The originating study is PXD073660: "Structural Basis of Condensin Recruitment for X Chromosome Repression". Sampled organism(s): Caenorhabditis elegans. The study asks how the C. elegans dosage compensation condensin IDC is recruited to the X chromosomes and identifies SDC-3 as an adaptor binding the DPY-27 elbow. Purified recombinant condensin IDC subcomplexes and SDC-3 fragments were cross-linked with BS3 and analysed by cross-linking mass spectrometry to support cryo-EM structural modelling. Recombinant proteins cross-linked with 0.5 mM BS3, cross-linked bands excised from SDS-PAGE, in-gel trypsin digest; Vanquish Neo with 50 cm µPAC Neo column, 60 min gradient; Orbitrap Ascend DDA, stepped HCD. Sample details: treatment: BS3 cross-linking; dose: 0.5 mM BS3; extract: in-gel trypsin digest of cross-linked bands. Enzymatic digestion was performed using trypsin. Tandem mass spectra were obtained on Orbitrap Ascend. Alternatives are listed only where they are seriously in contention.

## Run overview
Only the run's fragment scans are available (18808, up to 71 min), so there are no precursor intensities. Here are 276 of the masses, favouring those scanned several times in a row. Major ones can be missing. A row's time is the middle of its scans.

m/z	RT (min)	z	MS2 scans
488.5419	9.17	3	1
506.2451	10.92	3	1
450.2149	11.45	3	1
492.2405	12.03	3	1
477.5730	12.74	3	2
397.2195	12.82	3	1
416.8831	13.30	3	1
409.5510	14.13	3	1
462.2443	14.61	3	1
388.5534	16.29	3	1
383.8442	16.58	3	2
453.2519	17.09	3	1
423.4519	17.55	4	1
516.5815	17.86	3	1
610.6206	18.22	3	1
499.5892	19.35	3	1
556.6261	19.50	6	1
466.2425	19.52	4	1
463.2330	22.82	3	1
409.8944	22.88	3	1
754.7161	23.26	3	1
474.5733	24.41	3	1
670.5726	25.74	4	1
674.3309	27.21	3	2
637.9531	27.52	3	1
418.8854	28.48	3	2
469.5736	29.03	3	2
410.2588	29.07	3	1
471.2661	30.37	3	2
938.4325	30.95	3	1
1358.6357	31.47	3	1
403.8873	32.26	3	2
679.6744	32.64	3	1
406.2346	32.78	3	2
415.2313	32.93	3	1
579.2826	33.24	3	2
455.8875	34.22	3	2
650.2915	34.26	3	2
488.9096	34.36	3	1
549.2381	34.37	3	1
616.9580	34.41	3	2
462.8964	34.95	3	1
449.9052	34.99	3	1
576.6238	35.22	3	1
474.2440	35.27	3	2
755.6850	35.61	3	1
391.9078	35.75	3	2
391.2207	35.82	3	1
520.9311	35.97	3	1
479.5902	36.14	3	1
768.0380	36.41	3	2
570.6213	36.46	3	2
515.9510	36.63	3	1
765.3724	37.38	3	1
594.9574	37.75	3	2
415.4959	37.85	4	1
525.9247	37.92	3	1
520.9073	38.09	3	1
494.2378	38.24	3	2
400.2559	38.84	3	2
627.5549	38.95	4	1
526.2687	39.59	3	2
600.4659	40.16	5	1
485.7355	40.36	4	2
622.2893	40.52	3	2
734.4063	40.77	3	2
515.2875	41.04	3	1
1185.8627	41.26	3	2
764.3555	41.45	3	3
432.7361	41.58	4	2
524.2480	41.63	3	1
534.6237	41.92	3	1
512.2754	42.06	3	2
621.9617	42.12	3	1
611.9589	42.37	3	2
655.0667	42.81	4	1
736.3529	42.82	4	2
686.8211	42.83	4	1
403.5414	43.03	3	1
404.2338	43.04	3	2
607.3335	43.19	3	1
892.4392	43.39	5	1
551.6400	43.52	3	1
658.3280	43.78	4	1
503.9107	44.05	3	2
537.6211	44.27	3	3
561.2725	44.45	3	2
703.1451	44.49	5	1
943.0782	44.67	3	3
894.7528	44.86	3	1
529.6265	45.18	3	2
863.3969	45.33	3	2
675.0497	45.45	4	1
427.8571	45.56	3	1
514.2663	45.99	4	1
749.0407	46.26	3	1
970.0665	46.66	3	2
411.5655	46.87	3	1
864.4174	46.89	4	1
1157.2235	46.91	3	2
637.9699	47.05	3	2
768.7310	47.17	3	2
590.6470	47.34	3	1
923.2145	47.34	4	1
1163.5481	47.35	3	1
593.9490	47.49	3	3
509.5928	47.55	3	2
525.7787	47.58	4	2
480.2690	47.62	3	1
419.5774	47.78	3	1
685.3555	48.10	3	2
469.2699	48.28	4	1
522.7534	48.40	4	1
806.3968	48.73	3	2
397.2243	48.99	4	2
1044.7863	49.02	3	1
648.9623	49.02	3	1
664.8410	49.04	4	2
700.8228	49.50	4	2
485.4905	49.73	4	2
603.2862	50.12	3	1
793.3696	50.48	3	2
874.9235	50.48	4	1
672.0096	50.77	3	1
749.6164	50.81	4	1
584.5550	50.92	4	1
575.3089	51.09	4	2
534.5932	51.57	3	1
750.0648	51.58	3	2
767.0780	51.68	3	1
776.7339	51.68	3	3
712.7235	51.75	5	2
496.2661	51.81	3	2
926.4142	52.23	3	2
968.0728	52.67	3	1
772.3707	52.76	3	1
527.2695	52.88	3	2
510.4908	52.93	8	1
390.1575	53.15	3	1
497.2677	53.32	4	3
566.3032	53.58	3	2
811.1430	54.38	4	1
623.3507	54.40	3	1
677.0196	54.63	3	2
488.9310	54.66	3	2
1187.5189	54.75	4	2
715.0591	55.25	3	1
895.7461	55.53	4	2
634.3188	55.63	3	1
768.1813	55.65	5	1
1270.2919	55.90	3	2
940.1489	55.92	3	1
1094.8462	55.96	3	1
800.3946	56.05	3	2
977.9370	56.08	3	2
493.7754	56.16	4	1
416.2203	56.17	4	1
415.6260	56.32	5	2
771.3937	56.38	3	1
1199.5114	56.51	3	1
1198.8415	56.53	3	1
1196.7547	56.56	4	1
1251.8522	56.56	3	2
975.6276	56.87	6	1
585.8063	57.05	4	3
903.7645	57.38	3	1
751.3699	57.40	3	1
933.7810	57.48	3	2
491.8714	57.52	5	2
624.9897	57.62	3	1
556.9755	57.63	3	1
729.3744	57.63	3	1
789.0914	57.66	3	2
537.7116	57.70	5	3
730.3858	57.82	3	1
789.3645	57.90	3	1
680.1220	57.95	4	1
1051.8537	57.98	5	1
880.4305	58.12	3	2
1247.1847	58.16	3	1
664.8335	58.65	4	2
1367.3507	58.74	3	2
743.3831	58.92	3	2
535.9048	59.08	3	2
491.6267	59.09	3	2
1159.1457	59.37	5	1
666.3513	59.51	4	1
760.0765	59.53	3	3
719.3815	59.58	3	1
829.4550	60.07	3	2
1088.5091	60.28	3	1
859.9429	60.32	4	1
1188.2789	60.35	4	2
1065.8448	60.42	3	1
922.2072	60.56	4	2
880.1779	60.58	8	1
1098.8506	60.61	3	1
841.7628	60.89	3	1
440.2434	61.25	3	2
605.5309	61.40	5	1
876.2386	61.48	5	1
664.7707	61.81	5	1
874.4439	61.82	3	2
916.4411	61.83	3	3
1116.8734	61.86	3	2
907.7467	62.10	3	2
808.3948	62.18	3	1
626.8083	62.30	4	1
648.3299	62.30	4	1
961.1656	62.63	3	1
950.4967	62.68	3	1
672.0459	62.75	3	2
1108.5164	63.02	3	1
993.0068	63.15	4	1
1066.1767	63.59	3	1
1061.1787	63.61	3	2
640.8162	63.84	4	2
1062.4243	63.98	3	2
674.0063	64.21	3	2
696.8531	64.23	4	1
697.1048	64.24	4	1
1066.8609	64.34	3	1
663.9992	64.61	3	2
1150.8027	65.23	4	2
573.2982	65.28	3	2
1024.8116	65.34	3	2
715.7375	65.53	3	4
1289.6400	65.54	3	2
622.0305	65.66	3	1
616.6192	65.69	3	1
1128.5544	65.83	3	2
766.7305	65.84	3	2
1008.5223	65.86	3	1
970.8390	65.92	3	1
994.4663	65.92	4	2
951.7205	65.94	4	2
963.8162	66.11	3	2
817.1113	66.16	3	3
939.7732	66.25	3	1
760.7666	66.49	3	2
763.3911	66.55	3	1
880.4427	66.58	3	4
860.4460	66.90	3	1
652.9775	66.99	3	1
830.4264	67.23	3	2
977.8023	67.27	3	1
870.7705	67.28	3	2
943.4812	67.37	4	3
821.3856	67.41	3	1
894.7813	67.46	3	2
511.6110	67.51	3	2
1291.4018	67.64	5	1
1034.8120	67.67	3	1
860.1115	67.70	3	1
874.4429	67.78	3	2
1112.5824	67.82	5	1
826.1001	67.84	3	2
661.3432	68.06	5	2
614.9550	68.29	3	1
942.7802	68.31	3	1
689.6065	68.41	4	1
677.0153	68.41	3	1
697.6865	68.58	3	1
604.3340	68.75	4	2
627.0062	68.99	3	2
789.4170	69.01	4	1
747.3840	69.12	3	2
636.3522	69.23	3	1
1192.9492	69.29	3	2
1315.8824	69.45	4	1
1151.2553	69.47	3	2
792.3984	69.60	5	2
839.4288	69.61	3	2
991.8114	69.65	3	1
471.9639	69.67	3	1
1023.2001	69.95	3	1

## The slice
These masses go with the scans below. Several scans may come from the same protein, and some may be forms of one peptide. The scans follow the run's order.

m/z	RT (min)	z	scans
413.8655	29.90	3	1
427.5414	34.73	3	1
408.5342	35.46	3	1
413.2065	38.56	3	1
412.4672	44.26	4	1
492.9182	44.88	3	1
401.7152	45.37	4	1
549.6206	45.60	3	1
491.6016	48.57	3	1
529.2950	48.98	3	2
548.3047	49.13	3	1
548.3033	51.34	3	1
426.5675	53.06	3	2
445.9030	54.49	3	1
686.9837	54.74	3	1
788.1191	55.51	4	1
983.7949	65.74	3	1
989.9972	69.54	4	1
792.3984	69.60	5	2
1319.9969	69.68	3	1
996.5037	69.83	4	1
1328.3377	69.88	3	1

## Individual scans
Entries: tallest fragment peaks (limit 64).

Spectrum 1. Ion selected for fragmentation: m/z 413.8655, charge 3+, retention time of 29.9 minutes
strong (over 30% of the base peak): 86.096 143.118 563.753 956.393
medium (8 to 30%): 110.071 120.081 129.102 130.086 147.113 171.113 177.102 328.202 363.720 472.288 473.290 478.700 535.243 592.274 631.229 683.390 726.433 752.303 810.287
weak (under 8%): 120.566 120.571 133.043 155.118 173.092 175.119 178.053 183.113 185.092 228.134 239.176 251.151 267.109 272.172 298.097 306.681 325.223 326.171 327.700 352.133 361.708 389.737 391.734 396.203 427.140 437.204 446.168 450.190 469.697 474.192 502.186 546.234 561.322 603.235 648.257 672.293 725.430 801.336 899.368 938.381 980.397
Peak identities: -
First choice: no peptide assigned

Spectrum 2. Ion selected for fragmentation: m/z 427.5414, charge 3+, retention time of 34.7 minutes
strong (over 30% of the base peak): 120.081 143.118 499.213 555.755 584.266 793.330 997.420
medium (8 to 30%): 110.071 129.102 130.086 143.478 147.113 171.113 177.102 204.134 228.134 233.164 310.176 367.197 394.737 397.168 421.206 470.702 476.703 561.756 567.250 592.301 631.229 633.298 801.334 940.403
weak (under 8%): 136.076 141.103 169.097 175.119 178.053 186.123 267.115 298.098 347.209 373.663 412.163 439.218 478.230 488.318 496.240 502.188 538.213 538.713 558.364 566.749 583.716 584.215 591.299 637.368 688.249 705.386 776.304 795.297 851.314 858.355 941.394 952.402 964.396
Peak identities:
  147.113 y1 +K
  310.176 y2 +Y
  439.218 y3 +E
  633.298 y4 +H(+57.02)
  793.330 y5 +C(+57.02)
  397.168 y5++
  940.403 y6 +F
  470.702 y6++
  997.420 y7 +G
  499.213 y7++
  555.755 y8++ +I
  584.266 y9++ +G
  171.113 b2 +IG
  129.102 y1-H2O
  130.086 y1-NH3
  421.206 y3-H2O
  776.304 y5-NH3
  143.118 a2
  228.134 internal GIG
  502.188 internal FC(+57.02)H(+57.02)
  631.229 internal FC(+57.02)H(+57.02)E
  110.071 immonium H
  120.081 immonium F
  136.076 immonium Y
First choice: IGIGFC(+57.02)H(+57.02)EYK
Posterior probability: 50%
Alternatives: IGIGFC(+57.02)HE(+57.02)YK (20%)
Same sequence; the site is what is uncertain.
Source protein: Chromosome condensation protein dpy-27 (dpy-27, P48996), if the peptide is right

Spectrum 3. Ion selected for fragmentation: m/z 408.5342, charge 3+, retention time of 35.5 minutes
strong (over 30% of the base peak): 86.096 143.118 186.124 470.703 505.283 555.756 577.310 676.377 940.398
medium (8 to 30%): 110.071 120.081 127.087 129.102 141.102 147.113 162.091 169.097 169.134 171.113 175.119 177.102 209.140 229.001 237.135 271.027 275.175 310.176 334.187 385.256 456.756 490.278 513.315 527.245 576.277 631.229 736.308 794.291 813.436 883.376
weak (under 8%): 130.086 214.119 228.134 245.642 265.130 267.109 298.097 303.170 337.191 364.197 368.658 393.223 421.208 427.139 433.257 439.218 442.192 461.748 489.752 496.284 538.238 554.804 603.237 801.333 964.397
Peak identities:
  147.113 y1 +K
  310.176 y2 +Y
  439.218 y3 +E
  576.277 y4 +H
  736.308 y5 +C(+57.02)
  368.658 y5++
  883.376 y6 +F
  442.192 y6++
  940.398 y7 +G
  470.703 y7++
  527.245 y8++ +I
  555.756 y9++ +G
  171.113 b2 +IG
  129.102 y1-H2O
  130.086 y1-NH3
  421.208 y3-H2O
  143.118 a2
  228.134 internal GIG
  267.109 internal HE
  298.097 internal C(+57.02)H
  427.139 internal C(+57.02)HE
  86.096 immonium L/I
  110.071 immonium H
  120.081 immonium F
First choice: IGIGFC(+57.02)HEYK
Posterior probability: 99%
Source protein: Chromosome condensation protein dpy-27 (dpy-27, P48996)

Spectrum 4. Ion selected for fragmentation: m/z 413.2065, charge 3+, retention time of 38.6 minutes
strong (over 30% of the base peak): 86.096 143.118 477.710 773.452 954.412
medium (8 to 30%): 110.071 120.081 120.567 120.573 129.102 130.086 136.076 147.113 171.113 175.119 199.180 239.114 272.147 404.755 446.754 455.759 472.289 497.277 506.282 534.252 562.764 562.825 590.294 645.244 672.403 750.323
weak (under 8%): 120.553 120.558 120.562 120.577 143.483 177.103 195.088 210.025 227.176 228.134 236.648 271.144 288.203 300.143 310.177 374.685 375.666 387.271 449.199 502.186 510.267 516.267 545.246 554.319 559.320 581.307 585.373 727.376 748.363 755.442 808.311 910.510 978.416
Compared with scan 3, the neutral mass is about 14.02 Da heavier. Recurring here: that scan's b2, y1 and y2. Moved by the same mass, divided by the ion's charge: scan 3's y4 to 590.294, y5 to 750.323, y5++ to 375.666, y6++ to 449.199, y7 to 954.412.
Peak identities:
  147.113 y1 +K
  310.177 y2 +Y
  590.294 y4 +HE(+14.02)
  750.323 y5 +C(+57.02)
  375.666 y5++
  449.199 y6++ +F
  954.412 y7 +G
  477.710 y7++
  534.252 y8++ +I
  562.764 y9++ +G
  171.113 b2 +IG
  129.102 y1-H2O
  130.086 y1-NH3
  143.118 a2
  228.134 internal GIG
  502.186 internal GFC(+57.02)H
  86.096 immonium L/I
  110.071 immonium H
  120.081 immonium F
  136.076 immonium Y
First choice: IGIGFC(+57.02)HE(+14.02)YK
Posterior probability: 90%
Source protein: Chromosome condensation protein dpy-27 (dpy-27, P48996)

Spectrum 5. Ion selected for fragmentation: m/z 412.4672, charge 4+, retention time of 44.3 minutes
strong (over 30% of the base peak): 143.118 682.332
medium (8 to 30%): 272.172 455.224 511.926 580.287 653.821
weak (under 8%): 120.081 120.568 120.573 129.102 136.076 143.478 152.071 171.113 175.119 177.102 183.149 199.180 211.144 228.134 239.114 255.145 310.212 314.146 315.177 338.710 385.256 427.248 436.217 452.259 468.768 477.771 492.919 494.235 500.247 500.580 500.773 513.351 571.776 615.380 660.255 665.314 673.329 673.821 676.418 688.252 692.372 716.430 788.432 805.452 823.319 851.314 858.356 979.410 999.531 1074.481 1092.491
Relative to scan 3, this peptide measures about 423.26 Da heavier. The peaks in common include that scan's b2. Shifted by that mass, divided by the ion's charge: that scan's y4 to 999.531 (y7 here), y5++ to 580.287 (y8++ here), y6++ to 653.821 (y9++ here), y7++ to 682.332 (y10++ here).
Peak identities:
  175.119 y1 +R
  272.172 y2 +P
  385.256 y3 +L
  513.351 y4 +K
  676.418 y5 +Y
  338.710 y5++
  805.452 y6 +E
  999.531 y7 +H(+57.02)
  580.287 y8++ +C(+57.02)
  653.821 y9++ +F
  436.217 y9+++
  682.332 y10++ +G
  455.224 y10+++
  492.919 y11+++ +I
  511.926 y12+++ +G
  171.113 b2 +IG
  255.145 y2-NH3
  788.432 y6-NH3
  571.776 y8-NH3++
  673.329 y10-H2O++
  673.821 y10-NH3++
  143.118 a2
  183.149 internal LP-CO
  211.144 internal LP
  228.134 internal GIG
  120.081 immonium F
  136.076 immonium Y
First choice: IGIGFC(+57.02)H(+57.02)EYKLPR
Posterior probability: 90%
Source protein: Chromosome condensation protein dpy-27 (dpy-27, P48996)

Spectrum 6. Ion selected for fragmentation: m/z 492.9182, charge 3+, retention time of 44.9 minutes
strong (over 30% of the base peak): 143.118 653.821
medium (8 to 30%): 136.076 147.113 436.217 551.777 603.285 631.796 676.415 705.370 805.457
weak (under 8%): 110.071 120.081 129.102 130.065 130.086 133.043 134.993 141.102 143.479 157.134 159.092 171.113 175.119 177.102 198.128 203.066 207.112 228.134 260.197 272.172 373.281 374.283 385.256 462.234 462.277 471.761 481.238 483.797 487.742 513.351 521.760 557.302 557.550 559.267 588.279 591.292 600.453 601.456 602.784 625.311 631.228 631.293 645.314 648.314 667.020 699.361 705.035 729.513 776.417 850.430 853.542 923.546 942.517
Compared with scan 5, the neutral mass is about 170.11 Da lighter. Shared peaks include scan 5's y1, y2, y3, y4, y5 and y6. Shifted by that mass, divided by the ion's charge: scan 5's y11+++ to 436.217 (y10+++ here).
Peak identities:
  175.119 y1 +R
  272.172 y2 +P
  385.256 y3 +L
  513.351 y4 +K
  676.415 y5 +Y
  805.457 y6 +E
  942.517 y7 +H
  471.761 y7++
  551.777 y8++ +C(+57.02)
  625.311 y9++ +F
  653.821 y10++ +G
  436.217 y10+++
  171.113 b2 +GI
  228.134 b3 +G
  645.314 y10-NH3++
  143.118 a2
  110.071 immonium H
  120.081 immonium F
  133.043 immonium C(cam)
  136.076 immonium Y
First choice: GIGFC(+57.02)HEYKLPR
Posterior probability: 99%
Source protein: Chromosome condensation protein dpy-27 (dpy-27, P48996)

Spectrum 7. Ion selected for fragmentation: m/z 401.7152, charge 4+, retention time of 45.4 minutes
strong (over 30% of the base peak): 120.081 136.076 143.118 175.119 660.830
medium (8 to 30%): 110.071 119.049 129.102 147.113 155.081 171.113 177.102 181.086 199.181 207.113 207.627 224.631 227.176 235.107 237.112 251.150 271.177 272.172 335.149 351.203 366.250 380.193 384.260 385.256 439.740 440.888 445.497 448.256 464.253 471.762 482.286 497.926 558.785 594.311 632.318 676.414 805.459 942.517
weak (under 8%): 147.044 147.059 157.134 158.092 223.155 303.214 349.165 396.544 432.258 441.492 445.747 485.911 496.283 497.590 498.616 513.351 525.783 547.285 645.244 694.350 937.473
Compared with scan 5, the neutral mass is about 43.01 Da lighter. Shared peaks include that scan's b2, y1, y2, y3, y4, y5 and y6. Shifted by that mass, divided by the ion's charge: that scan's y8++ to 558.785, y9++ to 632.318, y10++ to 660.830, y10+++ to 440.888, y12+++ to 497.590.
Peak identities:
  175.119 y1 +R
  272.172 y2 +P
  385.256 y3 +L
  513.351 y4 +K
  676.414 y5 +Y
  805.459 y6 +E
  942.517 y7 +H
  471.762 y7++
  558.785 y8++ +C(+71.04)
  632.318 y9++ +F
  660.830 y10++ +G
  440.888 y10+++
  497.590 y12+++ +GI
  171.113 b2 +IG
  158.092 y1-NH3
  143.118 a2
  110.071 immonium H
  120.081 immonium F
  136.076 immonium Y
  497.926 y12+++ M+1
First choice: IGIGFC(+71.04)HEYKLPR
Posterior probability: 90%
Source protein: Chromosome condensation protein dpy-27 (dpy-27, P48996)

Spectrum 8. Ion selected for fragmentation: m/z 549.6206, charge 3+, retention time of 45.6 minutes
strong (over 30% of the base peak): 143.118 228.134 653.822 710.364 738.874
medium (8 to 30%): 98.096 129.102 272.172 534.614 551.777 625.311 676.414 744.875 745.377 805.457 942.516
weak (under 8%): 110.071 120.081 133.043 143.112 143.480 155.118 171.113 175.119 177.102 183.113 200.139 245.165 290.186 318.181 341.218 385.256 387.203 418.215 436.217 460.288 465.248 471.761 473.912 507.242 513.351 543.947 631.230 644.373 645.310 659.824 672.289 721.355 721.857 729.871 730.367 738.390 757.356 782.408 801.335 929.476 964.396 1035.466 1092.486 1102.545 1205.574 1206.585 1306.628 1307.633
Same neutral mass as scan 5, in a different charge state. A modification may sit on another residue here, which would move the fragments between the two sites. Recurring here: that scan's y1, y2, y3, y4, y5 and y6.
Peak identities:
  175.119 y1 +R
  272.172 y2 +P
  385.256 y3 +L
  513.351 y4 +K
  676.414 y5 +Y
  805.457 y6 +E
  942.516 y7 +H
  471.761 y7++
  1102.545 y8 +C(+57.02)
  551.777 y8++
  625.311 y9++ +F
  1306.628 y10 +G
  653.822 y10++
  436.217 y10+++
  710.364 y11++ +I
  473.912 y11+++
  738.874 y12++ +G
  171.113 b1 +(+57.02)-I
  228.134 b2 +G
  341.218 b3 +I
  645.310 y10-NH3++
  729.871 y12-H2O++
  730.367 y12-NH3++
  143.118 a1
  200.139 a2
  543.947 precursor-NH3+++
  318.181 internal IGF
  110.071 immonium H
  120.081 immonium F
  133.043 immonium C(cam)
  1307.633 y10 M+1
First choice: (+57.02)-IGIGFC(+57.02)HEYKLPR
Posterior probability: 80%
Source protein: Chromosome condensation protein dpy-27 (dpy-27, P48996), if the peptide is right

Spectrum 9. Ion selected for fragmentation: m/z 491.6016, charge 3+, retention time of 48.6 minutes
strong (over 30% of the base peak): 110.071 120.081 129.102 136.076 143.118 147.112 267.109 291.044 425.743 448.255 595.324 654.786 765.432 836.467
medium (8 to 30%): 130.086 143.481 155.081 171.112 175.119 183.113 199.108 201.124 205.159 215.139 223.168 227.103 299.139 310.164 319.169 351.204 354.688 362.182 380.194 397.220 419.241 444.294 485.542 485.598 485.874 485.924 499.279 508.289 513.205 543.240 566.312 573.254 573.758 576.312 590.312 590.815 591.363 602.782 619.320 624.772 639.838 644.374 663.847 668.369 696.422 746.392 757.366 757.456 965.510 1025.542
Peak identities:
  147.112 y1 +K
  351.204 y3 +GF
  448.255 y4 +P
  595.324 y5 +F
  765.432 y7 +GL
  836.467 y8 +A
  965.510 y9 +E
  668.369 y12++ +ELK
  267.109 b2 +HE
  380.194 b3 +L
  508.289 b4 +K
  319.169 b5++ +E
  354.688 b6++ +A
  1025.542 b9 +GLF
  590.312 b11++ +PG
  663.847 b12++ +F
  129.102 y1-H2O
  130.086 y1-NH3
  362.182 b3-H2O
  619.320 b5-H2O
  310.164 b5-H2O++
  485.598 precursor-H2O+++
  485.924 precursor-NH3+++
  143.118 internal GL-CO
  155.081 internal PG
  171.112 internal GL
  110.071 immonium H
  120.081 immonium F
  590.815 b11++ M+1
First choice: HELKEAGLFPGFK
Posterior probability: 99%
Source protein: Chromosome condensation protein dpy-27 (dpy-27, P48996)

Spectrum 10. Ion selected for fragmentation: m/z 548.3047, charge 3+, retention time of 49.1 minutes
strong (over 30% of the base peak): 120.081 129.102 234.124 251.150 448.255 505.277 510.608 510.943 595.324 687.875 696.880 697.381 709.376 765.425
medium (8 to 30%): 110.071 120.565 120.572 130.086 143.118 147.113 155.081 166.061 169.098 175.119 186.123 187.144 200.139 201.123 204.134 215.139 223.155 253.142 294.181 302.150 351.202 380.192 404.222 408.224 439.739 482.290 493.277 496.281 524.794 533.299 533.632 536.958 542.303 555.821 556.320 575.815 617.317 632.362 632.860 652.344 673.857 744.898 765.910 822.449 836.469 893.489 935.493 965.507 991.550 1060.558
Relative to scan 9, the neutral mass is about 170.11 Da heavier. The peaks in common include that scan's y1, y3, y4, y5, y7, y8 and y9. Shifted by that mass, divided by the ion's charge: that scan's b5++ to 404.222 (b6++ here), b6++ to 439.739 (b7++ here).
Peak identities:
  147.113 y1 +K
  294.181 y2 +F
  351.202 y3 +G
  448.255 y4 +P
  595.324 y5 +F
  765.425 y7 +GL
  836.469 y8 +A
  965.507 y9 +E
  575.815 y10++ +K(+57.02)
  632.362 y11++ +L
  696.880 y12++ +E
  510.608 y13+++ +H
  251.150 b2 +LH
  380.192 b3 +E
  493.277 b4 +L
  404.222 b6++ +K(+57.02)E
  439.739 b7++ +A
  935.493 b8 +G
  524.794 b9++ +L
  129.102 y1-H2O
  130.086 y1-NH3
  687.875 y12-H2O++
  223.155 a2
  542.303 precursor-H2O+++
  155.081 internal PG
  302.150 internal FPG
  110.071 immonium H
  120.081 immonium F
  510.943 y13+++ M+1
  632.860 y11++ M+1
  697.381 y12++ M+1
First choice: LHELK(+57.02)EAGLFPGFK
Posterior probability: 75%
Source protein: Chromosome condensation protein dpy-27 (dpy-27, P48996), if the peptide is right

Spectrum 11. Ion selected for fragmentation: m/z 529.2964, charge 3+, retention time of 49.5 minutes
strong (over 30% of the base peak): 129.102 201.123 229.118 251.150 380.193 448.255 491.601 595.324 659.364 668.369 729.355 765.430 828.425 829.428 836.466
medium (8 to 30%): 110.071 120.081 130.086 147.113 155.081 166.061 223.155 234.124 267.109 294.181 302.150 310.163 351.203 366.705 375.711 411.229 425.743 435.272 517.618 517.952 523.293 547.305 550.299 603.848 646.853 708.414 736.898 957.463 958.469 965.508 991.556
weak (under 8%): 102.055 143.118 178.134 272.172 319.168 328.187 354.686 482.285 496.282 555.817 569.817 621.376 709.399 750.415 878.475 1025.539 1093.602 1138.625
Relative to scan 9, the neutral mass is about 113.08 Da heavier. Shared peaks include scan 9's y1, y3, y4, y5, y7, y8, y9 and y12++. Shifted by that mass, divided by the ion's charge: scan 9's b2 to 380.193 (b3 here), b4 to 621.376 (b5 here), b5++ to 375.711 (b6++ here), b6++ to 411.229 (b7++ here), b9 to 1138.625 (b10 here).
Peak identities:
  147.113 y1 +K
  294.181 y2 +F
  351.203 y3 +G
  448.255 y4 +P
  595.324 y5 +F
  708.414 y6 +L
  765.430 y7 +G
  836.466 y8 +A
  965.508 y9 +E
  1093.602 y10 +K
  547.305 y10++
  603.848 y11++ +L
  668.369 y12++ +E
  736.898 y13++ +H
  491.601 y13+++
  251.150 b2 +LH
  380.193 b3 +E
  621.376 b5 +LK
  750.415 b6 +E
  375.711 b6++
  411.229 b7++ +A
  878.475 b8 +G
  991.556 b9 +L
  496.282 b9++
  1138.625 b10 +F
  569.817 b10++
  646.853 b12++ +PG
  129.102 y1-H2O
  130.086 y1-NH3
  659.364 y12-H2O++
  366.705 b6-H2O++
  223.155 a2
  523.293 precursor-H2O+++
  155.081 internal PG
  267.109 internal HE
  302.150 internal FPG
  102.055 immonium E
  110.071 immonium H
  120.081 immonium F
First choice: LHELKEAGLFPGFK
Posterior probability: 99%
Source protein: Chromosome condensation protein dpy-27 (dpy-27, P48996)

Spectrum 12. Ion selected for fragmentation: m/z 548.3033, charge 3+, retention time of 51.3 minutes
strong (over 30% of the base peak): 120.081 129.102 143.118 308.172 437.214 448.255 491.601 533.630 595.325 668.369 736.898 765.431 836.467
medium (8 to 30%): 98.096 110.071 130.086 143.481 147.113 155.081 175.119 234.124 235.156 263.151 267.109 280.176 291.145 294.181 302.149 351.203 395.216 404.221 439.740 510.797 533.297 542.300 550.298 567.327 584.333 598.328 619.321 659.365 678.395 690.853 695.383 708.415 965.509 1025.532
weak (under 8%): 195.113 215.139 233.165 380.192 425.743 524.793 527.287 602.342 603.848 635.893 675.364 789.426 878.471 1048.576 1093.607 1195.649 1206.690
Compared with scan 11, this peptide measures about 57.02 Da heavier. The peaks in common include scan 11's y7, y8, y9, y10, y11++, y12++, y13++ and y13+++. Shifted by that mass, divided by the ion's charge: that scan's b2 to 308.172, b3 to 437.214, b5 to 678.395, b6++ to 404.221, b7++ to 439.740.
Peak identities:
  147.113 y1 +K
  294.181 y2 +F
  351.203 y3 +G
  448.255 y4 +P
  595.325 y5 +F
  708.415 y6 +L
  765.431 y7 +G
  836.467 y8 +A
  965.509 y9 +E
  1093.607 y10 +K
  1206.690 y11 +L
  603.848 y11++
  668.369 y12++ +E
  736.898 y13++ +H
  491.601 y13+++
  308.172 b2 +(+57.02)-LH
  437.214 b3 +E
  550.298 b4 +L
  678.395 b5 +K
  404.221 b6++ +E
  878.471 b7 +A
  439.740 b7++
  1048.576 b9 +GL
  524.793 b9++
  1195.649 b10 +F
  598.328 b10++
  675.364 b12++ +PG
  129.102 y1-H2O
  130.086 y1-NH3
  659.365 y12-H2O++
  789.426 b6-H2O
  395.216 b6-H2O++
  143.118 a1
  280.176 a2
  542.300 precursor-H2O+++
  155.081 internal PG
  267.109 internal HE
  302.149 internal FPG
  380.192 internal HEL
  110.071 immonium H
  120.081 immonium F
First choice: (+57.02)-LHELKEAGLFPGFK
Posterior probability: 75%
Alternatives: LH(+57.02)ELKEAGLFPGFK (10%)
Same sequence; the site is what is uncertain.
Source protein: Chromosome condensation protein dpy-27 (dpy-27, P48996)

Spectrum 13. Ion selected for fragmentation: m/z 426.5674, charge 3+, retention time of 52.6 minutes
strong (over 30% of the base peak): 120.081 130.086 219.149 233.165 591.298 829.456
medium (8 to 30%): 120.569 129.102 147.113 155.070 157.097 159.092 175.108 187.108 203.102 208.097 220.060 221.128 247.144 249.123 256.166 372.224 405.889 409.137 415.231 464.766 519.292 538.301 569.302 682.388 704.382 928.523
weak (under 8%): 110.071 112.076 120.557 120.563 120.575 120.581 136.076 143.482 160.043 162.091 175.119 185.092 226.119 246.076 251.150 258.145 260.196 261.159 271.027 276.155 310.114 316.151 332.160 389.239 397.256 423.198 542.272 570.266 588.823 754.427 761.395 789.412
Peak identities:
  147.113 y1 +K
  260.196 y2 +L
  397.256 y3 +H
  569.302 y4 +D(+57.02)
  682.388 y5 +L
  829.456 y6 +F
  415.231 y6++
  928.523 y7 +V
  464.766 y7++
  538.301 y8++ +F
  588.823 y9++ +T
  203.102 b2 +TT
  129.102 y1-H2O
  130.086 y1-NH3
  185.092 b2-H2O
  332.160 b3-H2O
  175.108 a2
  219.149 internal FV-CO
  221.128 internal TF-CO
  233.165 internal FL-CO
  247.144 internal FV
  249.123 internal TF
  251.150 internal HL
  261.159 internal FL
  310.114 internal D(+57.02)H
  423.198 internal LD(+57.02)H
  570.266 internal FLD(+57.02)H
  110.071 immonium H
  120.081 immonium F
First choice: TTFVFLD(+57.02)HLK
Posterior probability: 85%
Alternatives: TTFVFLDH(+57.02)LK (5%)
Same sequence; the site is what is uncertain.
Source protein: Chromosome condensation protein dpy-27 (dpy-27, P48996)

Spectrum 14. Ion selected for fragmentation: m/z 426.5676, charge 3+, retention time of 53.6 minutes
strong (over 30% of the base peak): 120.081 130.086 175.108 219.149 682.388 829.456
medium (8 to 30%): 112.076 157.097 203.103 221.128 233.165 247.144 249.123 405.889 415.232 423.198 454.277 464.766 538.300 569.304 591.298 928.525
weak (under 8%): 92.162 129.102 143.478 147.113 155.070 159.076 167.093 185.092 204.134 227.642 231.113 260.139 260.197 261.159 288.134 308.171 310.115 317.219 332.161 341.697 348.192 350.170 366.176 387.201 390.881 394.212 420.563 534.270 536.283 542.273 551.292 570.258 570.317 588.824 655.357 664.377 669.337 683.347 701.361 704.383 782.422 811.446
The same precursor as scan 13. A modification may sit on another residue here, which would move the fragments between the two sites. The peaks in common include that scan's y4, y5, y6, y6++, y7, y7++, y8++ and y9++.
Peak identities:
  147.113 y1 +K
  260.197 y2 +L
  454.277 y3 +H(+57.02)
  227.642 y3++
  569.304 y4 +D
  682.388 y5 +L
  341.697 y5++
  829.456 y6 +F
  415.232 y6++
  928.525 y7 +V
  464.766 y7++
  538.300 y8++ +F
  588.824 y9++ +T
  203.103 b2 +TT
  350.170 b3 +F
  129.102 y1-H2O
  130.086 y1-NH3
  551.292 y4-H2O
  664.377 y5-H2O
  811.446 y6-H2O
  185.092 b2-H2O
  332.161 b3-H2O
  175.108 a2
  420.563 precursor-H2O+++
  219.149 internal FV-CO
  221.128 internal TF-CO
  231.113 internal TF-H2O
  233.165 internal FL-CO
  247.144 internal FV
  249.123 internal TF
  261.159 internal FL
  308.171 internal H(+57.02)L
  310.115 internal DH(+57.02)
  348.192 internal TFV
  394.212 internal FVF
  423.198 internal LDH(+57.02)
  536.283 internal LDH(+57.02)L
  120.081 immonium F
First choice: TTFVFLDH(+57.02)LK
Posterior probability: 75%
Source protein: Chromosome condensation protein dpy-27 (dpy-27, P48996), if the peptide is right

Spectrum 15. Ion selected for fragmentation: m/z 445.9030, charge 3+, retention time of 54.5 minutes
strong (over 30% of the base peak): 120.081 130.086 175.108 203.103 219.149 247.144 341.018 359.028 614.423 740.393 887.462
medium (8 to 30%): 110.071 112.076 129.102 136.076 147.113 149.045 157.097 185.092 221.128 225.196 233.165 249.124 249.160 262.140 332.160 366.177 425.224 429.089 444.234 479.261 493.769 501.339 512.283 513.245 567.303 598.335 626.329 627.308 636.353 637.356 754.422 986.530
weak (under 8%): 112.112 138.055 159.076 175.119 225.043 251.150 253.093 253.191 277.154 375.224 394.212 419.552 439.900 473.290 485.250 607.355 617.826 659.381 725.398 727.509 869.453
Compared with scan 13, the neutral mass is about 58.01 Da heavier. Recurring here: scan 13's b2. Moved by the same mass, divided by the ion's charge: that scan's y4 to 627.308 (y5 here), y5 to 740.393 (y6 here), y6 to 887.462 (y7 here), y6++ to 444.234 (y7++ here), y7 to 986.530 (y8 here).
Peak identities:
  262.140 y2 +KD
  375.224 y3 +L
  512.283 y4 +H
  627.308 y5 +D
  740.393 y6 +L
  887.462 y7 +F
  444.234 y7++
  986.530 y8 +V
  493.769 y8++
  567.303 y9++ +F
  617.826 y10++ +T
  203.103 b2 +TT
  869.453 y7-H2O
  185.092 b2-H2O
  332.160 b3-H2O
  175.108 a2
  439.900 precursor-H2O+++
  366.177 internal LDH
  394.212 internal FVF
  479.261 internal LDHL
  513.245 internal FLDH
  110.071 immonium H
  120.081 immonium F
First choice: TTFVFLDHLKD
Posterior probability: 99%
Source protein: Chromosome condensation protein dpy-27 (dpy-27, P48996)

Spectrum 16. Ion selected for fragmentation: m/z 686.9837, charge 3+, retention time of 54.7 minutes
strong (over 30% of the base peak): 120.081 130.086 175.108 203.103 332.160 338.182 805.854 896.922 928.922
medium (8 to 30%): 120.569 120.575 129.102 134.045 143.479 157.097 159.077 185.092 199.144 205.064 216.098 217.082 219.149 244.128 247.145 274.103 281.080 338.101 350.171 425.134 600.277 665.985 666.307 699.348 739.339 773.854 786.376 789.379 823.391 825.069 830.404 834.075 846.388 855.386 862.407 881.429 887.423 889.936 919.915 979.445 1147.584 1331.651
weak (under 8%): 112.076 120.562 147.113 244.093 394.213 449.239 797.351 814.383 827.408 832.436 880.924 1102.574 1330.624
Relative to scan 15, the neutral mass is about 723.24 Da heavier. The peaks in common include scan 15's b2. Shifted by that mass, divided by the ion's charge: that scan's y7++ to 805.854 (y14++ here), y8++ to 855.386 (y15++ here), y9++ to 928.922 (y16++ here), y10++ to 979.445 (y17++ here).
Peak identities:
  134.045 y1 +D
  281.080 y2 +M(+15.99)
  338.101 y3 +G
  425.134 y4 +S
  805.854 y14++
  855.386 y15++ +V
  928.922 y16++ +F
  979.445 y17++ +T
  203.103 b2 +TT
  350.171 b3 +F
  449.239 b4 +V
  889.936 b16++
  217.082 y2-CH4SO
  274.103 y3-CH4SO
  773.854 y14-CH4SO++
  823.391 y15-CH4SO++
  846.388 y15-H2O++
  896.922 y16-CH4SO++
  919.915 y16-H2O++
  185.092 b2-H2O
  332.160 b3-H2O
  880.924 b16-H2O++
  175.108 a2
  205.064 internal GM(+15.99)
  219.149 internal FV-CO
  244.128 internal KD
  247.145 internal FV
  394.213 internal FVF
  120.081 immonium F
  881.429 b16-H2O++ M+1
First choice: TTFVFLDHLKDTDTSGM(+15.99)D
Posterior probability: 90%
Source protein: Chromosome condensation protein dpy-27 (dpy-27, P48996)

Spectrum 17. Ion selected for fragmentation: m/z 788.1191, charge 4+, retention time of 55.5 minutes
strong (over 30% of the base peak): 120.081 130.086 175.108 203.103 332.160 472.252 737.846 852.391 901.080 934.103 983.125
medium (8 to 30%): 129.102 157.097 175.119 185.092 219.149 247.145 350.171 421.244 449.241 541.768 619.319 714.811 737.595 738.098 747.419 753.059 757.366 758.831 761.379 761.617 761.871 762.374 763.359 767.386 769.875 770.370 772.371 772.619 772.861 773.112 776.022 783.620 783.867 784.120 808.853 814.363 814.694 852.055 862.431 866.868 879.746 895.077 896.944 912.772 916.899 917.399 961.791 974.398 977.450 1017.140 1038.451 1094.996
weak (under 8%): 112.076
Peak identities: -
First choice: unassigned

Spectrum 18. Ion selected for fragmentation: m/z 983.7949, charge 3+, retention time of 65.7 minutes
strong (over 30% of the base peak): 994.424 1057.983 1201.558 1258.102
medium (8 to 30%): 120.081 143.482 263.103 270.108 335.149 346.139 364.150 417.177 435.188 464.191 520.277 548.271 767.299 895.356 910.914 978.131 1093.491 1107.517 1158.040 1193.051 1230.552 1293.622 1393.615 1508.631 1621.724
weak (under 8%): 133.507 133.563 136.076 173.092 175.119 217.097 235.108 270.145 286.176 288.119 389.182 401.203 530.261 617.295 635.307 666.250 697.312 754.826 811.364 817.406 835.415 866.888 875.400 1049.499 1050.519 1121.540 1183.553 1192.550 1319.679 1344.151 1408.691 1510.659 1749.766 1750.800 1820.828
Peak identities:
  175.119 y1 +R
  335.149 y2 +C(+57.02)
  464.191 y3 +E
  666.250 y5 +SD
  767.299 y6 +T
  895.356 y7 +Q
  994.424 y8 +V
  1093.491 y9 +V
  1230.552 y10 +H
  1393.615 y11 +Y
  697.312 y11++
  1508.631 y12 +D
  754.826 y12++
  1621.724 y13 +L
  811.364 y13++
  875.400 y14++ +Q
  1820.828 y15 +A
  910.914 y15++
  1057.983 y17++ +FF
  1107.517 y18++ +V
  1158.040 y19++ +T
  1201.558 y20++ +S
  1258.102 y21++ +I
  1293.622 y22++ +A
  1344.151 y23++ +T
  263.103 b2 +FD
  364.150 b3 +T
  435.188 b4 +A
  548.271 b5 +I
  635.307 b6 +S
  835.415 b8 +TV
  866.888 y14-NH3++
  1192.550 y20-H2O++
  1193.051 y20-NH3++
  346.139 b3-H2O
  417.177 b4-H2O
  530.261 b5-H2O
  617.295 b6-H2O
  817.406 b8-H2O
  235.108 a2
  520.277 a5
  173.092 internal TA
  270.108 internal DTA-H2O
  286.176 internal TAI
  288.119 internal DTA
  401.203 internal DTAI
  120.081 immonium F
  136.076 immonium Y
First choice: FDTAISTVFFAQLDYHVVQTSDEC(+57.02)R
Posterior probability: 99%
Source protein: Chromosome condensation protein dpy-27 (dpy-27, P48996)

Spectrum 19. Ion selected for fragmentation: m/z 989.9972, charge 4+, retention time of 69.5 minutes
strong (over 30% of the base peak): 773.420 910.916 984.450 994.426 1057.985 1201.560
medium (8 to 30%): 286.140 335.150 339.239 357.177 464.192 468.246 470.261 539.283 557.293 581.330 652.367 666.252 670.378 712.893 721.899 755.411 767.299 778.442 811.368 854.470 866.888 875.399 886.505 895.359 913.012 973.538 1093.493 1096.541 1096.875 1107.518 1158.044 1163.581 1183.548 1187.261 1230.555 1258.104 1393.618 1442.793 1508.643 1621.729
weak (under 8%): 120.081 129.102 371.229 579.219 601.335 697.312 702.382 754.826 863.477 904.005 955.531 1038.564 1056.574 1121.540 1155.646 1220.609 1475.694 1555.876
Compared with scan 18, this peptide measures about 1007.60 Da heavier. Shared peaks include scan 18's y13++, y14++, y15++, y17++, y18++, y19++, y20++ and y21++. Shifted by that mass: scan 18's b4 to 1442.793 (b14 here), b5 to 1555.876 (b15 here).
Peak identities:
  335.150 y2 +C(+57.02)R
  464.192 y3 +E
  579.219 y4 +D
  666.252 y5 +S
  767.299 y6 +T
  895.359 y7 +Q
  994.426 y8 +V
  1093.493 y9 +V
  1230.555 y10 +H
  1393.618 y11 +Y
  697.312 y11++
  1508.643 y12 +D
  754.826 y12++
  1621.729 y13 +L
  811.368 y13++
  875.399 y14++ +Q
  910.916 y15++ +A
  984.450 y16++ +F
  1057.985 y17++ +F
  1107.518 y18++ +V
  1158.044 y19++ +T
  1201.560 y20++ +S
  1258.104 y21++ +I
  1096.541 y28+++
  286.140 b3 +LGD
  470.261 b5 +LA
  557.293 b6 +S
  670.378 b7 +I
  1442.793 b14
  721.899 b14++
  1555.876 b15 +I
  778.442 b15++
  866.888 y14-NH3++
  539.283 b6-H2O
  652.367 b7-H2O
  712.893 b14-H2O++
  863.477 b17-H2O++
  913.012 b18-H2O++
  339.239 internal PIK
  357.177 internal QLD
  601.335 internal PIKFD
  702.382 internal PIKFDT
  120.081 immonium F
  1096.875 y28+++ M+1
First choice: LGDLASIPIKFDTAISTVFFAQLDYHVVQTSDEC(+57.02)R
Posterior probability: 98%
Source protein: Chromosome condensation protein dpy-27 (dpy-27, P48996)

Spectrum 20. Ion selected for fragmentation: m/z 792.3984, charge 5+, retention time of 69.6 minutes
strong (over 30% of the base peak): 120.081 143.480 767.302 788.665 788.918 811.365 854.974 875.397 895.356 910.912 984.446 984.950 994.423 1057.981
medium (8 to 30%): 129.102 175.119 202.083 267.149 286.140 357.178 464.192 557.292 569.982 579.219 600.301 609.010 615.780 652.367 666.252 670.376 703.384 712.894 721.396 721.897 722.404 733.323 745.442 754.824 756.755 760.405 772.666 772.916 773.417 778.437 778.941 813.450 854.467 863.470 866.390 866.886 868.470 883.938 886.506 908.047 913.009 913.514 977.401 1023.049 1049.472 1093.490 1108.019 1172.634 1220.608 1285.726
Peak identities:
  175.119 y1 +R
  464.192 y3 +EC(+57.02)
  579.219 y4 +D
  666.252 y5 +S
  767.302 y6 +T
  895.356 y7 +Q
  994.423 y8 +V
  1093.490 y9 +V
  615.780 y10++ +H
  754.824 y12++ +DY
  811.365 y13++ +L
  875.397 y14++ +Q
  910.912 y15++ +A
  984.446 y16++ +F
  1057.981 y17++ +F
  286.140 b3 +LGD
  557.292 b6 +LAS
  670.376 b7 +I
  721.897 b14++
  778.437 b15++ +I
  977.401 y8-NH3
  866.390 y14-H2O++
  866.886 y14-NH3++
  1049.472 y17-NH3++
  652.367 b7-H2O
  712.894 b14-H2O++
  813.450 b16-NH3++
  863.470 b17-H2O++
  913.009 b18-H2O++
  357.178 internal QLD
  120.081 immonium F
  722.404 b14++ M+1
  778.941 b15++ M+1
  913.514 b18-H2O++ M+1
  984.950 y16++ M+1
First choice: LGDLASIPIKFDTAISTVFFAQLDYHVVQTSDEC(+57.02)R via the M+1 peak
Posterior probability: 98%
Source protein: Chromosome condensation protein dpy-27 (dpy-27, P48996)

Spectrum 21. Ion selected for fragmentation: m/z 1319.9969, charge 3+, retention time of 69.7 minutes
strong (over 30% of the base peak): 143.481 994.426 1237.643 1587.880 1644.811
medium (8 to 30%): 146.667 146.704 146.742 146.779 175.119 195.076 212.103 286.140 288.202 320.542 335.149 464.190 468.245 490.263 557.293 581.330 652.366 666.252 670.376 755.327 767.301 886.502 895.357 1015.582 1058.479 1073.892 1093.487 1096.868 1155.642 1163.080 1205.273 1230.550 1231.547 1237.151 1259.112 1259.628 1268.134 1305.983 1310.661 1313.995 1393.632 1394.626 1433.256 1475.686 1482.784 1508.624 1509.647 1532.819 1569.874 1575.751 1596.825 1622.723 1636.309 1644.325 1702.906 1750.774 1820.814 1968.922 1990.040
Against scan 19, this peptide measures about 1.01 Da heavier. Recurring here: that scan's y5, y6, y7, y8, y9, y10, y11 and y12. Moved by the same mass, divided by the ion's charge: scan 19's y17++ to 1058.479.
Peak identities:
  175.119 y1 +R
  335.149 y2 +C(+57.02)
  464.190 y3 +E
  666.252 y5 +SD
  767.301 y6 +T
  895.357 y7 +Q
  994.426 y8 +V
  1093.487 y9 +V
  1230.550 y10 +H
  1393.632 y11 +Y
  1508.624 y12 +D
  1750.774 y14 +Q(+0.98)L
  1058.479 y17++ +FFA
  1475.686 y25++
  1644.811 y28++ +PIK
  286.140 b3 +LGD
  557.293 b6 +LAS
  670.376 b7 +I
  1433.256 b26++
  1482.784 b27++ +V
  1636.309 y28-NH3++
  652.366 b7-H2O
  1313.995 precursor-H2O+++
  1231.547 y10 M+1
  1394.626 y11 M+1
First choice: LGDLASIPIKFDTAISTVFFAQ(+0.98)LDYHVVQTSDEC(+57.02)R
Posterior probability: 60%
Source protein: Chromosome condensation protein dpy-27 (dpy-27, P48996), if the peptide is right

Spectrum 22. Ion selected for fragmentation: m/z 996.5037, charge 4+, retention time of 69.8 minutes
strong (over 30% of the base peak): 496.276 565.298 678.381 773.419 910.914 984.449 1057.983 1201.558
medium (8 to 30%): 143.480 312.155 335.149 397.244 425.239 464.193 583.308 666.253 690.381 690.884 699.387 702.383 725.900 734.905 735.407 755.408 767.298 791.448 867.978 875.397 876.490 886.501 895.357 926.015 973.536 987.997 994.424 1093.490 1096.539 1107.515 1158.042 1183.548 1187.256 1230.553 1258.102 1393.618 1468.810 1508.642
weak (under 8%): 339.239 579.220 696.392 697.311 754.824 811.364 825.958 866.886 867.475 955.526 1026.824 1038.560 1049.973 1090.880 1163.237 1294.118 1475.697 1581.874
Against scan 19, this peptide measures about 26.03 Da heavier. The peaks in common include that scan's y15++, y16++, y17++, y18++, y19++, y20++, y21++ and y28+++. Shifted by that mass, divided by the ion's charge: that scan's b5 to 496.276, b6 to 583.308, b7 to 696.392, b14 to 1468.810, b14++ to 734.905.
Peak identities:
  335.149 y2 +C(+57.02)R
  464.193 y3 +E
  579.220 y4 +D
  666.253 y5 +S
  767.298 y6 +T
  895.357 y7 +Q
  994.424 y8 +V
  1093.490 y9 +V
  1230.553 y10 +H
  1393.618 y11 +Y
  697.311 y11++
  1508.642 y12 +D
  754.824 y12++
  811.364 y13++ +L
  875.397 y14++ +Q
  910.914 y15++ +A
  984.449 y16++ +F
  1057.983 y17++ +F
  1107.515 y18++ +V
  1158.042 y19++ +T
  1201.558 y20++ +S
  1258.102 y21++ +I
  1096.539 y28+++
  1163.237 y30+++ +SI
  312.155 b3 +(+26.02)-LGD
  425.239 b4 +L
  496.276 b5 +A
  583.308 b6 +S
  696.392 b7 +I
  699.387 b13++
  1468.810 b14 +A
  734.905 b14++
  1581.874 b15 +I
  791.448 b15++
  866.886 y14-NH3++
  565.298 b6-H2O
  678.381 b7-H2O
  690.381 b13-H2O++
  725.900 b14-H2O++
  825.958 b16-H2O++
  876.490 b17-H2O++
  926.015 b18-H2O++
  397.244 a4
  339.239 internal PIK
  702.383 internal PIKFDT
  690.884 b13-H2O++ M+1
  735.407 b14++ M+1
First choice: (+26.02)-LGDLASIPIKFDTAISTVFFAQLDYHVVQTSDEC(+57.02)R
Posterior probability: 85%
Source protein: Chromosome condensation protein dpy-27 (dpy-27, P48996)

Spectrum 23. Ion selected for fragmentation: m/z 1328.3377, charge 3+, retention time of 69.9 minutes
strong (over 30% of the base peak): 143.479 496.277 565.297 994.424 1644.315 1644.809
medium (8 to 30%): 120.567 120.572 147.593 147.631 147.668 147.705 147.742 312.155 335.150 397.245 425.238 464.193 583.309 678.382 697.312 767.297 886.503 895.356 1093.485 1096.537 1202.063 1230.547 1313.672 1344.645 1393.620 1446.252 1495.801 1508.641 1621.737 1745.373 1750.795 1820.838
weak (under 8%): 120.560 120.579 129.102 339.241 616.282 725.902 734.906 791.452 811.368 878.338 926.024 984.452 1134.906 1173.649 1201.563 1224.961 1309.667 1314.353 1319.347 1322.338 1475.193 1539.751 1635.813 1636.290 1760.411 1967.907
The same neutral mass as scan 22, at another charge and at about the same time. Recurring here: scan 22's y9, y10, y11, y11++, y12, y13++, y16++ and y20++.
Peak identities:
  335.150 y2 +C(+57.02)R
  464.193 y3 +E
  767.297 y6 +TSD
  895.356 y7 +Q
  994.424 y8 +V
  1093.485 y9 +V
  1230.547 y10 +H
  1393.620 y11 +Y
  697.312 y11++
  1508.641 y12 +D
  1621.737 y13 +L
  811.368 y13++
  1820.838 y15 +AQ
  1967.907 y16 +F
  984.452 y16++
  1201.563 y20++
  1475.193 y25++
  1644.315 y28++ +PIK
  312.155 b3 +(+26.02)-LGD
  425.238 b4 +L
  496.277 b5 +A
  583.309 b6 +S
  734.906 b14++
  791.452 b15++ +I
  1760.411 b32++
  878.338 y7-NH3
  1635.813 y28-NH3++
  565.297 b6-H2O
  678.382 b7-H2O
  725.902 b14-H2O++
  926.024 b18-H2O++
  397.245 a4
  1322.338 precursor-H2O+++
  339.241 internal PIK
  1202.063 y20++ M+1
  1644.809 y28++ M+1
First choice: (+26.02)-LGDLASIPIKFDTAISTVFFAQLDYHVVQTSDEC(+57.02)R
Posterior probability: 85%
Source protein: Chromosome condensation protein dpy-27 (dpy-27, P48996)

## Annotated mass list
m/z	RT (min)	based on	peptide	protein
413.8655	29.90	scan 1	unlabelled	-
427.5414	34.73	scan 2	IGIGFC(+57.02)H(+57.02)EYK (uncertain)	dpy-27, if the peptide is right
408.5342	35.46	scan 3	IGIGFC(+57.02)HEYK	dpy-27
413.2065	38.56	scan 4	IGIGFC(+57.02)HE(+14.02)YK	dpy-27
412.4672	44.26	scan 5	IGIGFC(+57.02)H(+57.02)EYKLPR	dpy-27
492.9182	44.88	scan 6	GIGFC(+57.02)HEYKLPR	dpy-27
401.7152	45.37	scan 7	IGIGFC(+71.04)HEYKLPR	dpy-27
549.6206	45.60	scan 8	(+57.02)-IGIGFC(+57.02)HEYKLPR (uncertain)	dpy-27, if the peptide is right
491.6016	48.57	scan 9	HELKEAGLFPGFK	dpy-27
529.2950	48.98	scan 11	LHELKEAGLFPGFK	dpy-27
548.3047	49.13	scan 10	LHELK(+57.02)EAGLFPGFK (uncertain)	dpy-27, if the peptide is right
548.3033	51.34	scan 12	(+57.02)-LHELKEAGLFPGFK (site uncertain)	dpy-27
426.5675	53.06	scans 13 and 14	TTFVFLD(+57.02)HLK (site uncertain)	dpy-27
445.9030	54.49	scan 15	TTFVFLDHLKD	dpy-27
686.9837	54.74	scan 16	TTFVFLDHLKDTDTSGM(+15.99)D	dpy-27
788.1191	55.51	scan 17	unlabelled	-
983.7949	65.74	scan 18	FDTAISTVFFAQLDYHVVQTSDEC(+57.02)R	dpy-27
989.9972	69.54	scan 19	LGDLASIPIKFDTAISTVFFAQLDYHVVQTSDEC(+57.02)R	dpy-27
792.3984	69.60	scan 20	LGDLASIPIKFDTAISTVFFAQLDYHVVQTSDEC(+57.02)R via the M+1 peak	dpy-27
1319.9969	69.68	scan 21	LGDLASIPIKFDTAISTVFFAQ(+0.98)LDYHVVQTSDEC(+57.02)R (uncertain)	dpy-27, if the peptide is right
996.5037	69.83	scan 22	(+26.02)-LGDLASIPIKFDTAISTVFFAQLDYHVVQTSDEC(+57.02)R	dpy-27
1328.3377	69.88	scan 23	(+26.02)-LGDLASIPIKFDTAISTVFFAQLDYHVVQTSDEC(+57.02)R	dpy-27

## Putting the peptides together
- Scans 3, 4, 5, 6, 7, 9, 11, 12, 13, 15, 16, 18, 19, 20, 22 and 23: 10 peptides of Chromosome condensation protein dpy-27 (dpy-27, P48996). These scans cover residues 611-624 and 627-692 of its 1469 residues. Scans 2, 8, 10, 14 and 21 may belong here too.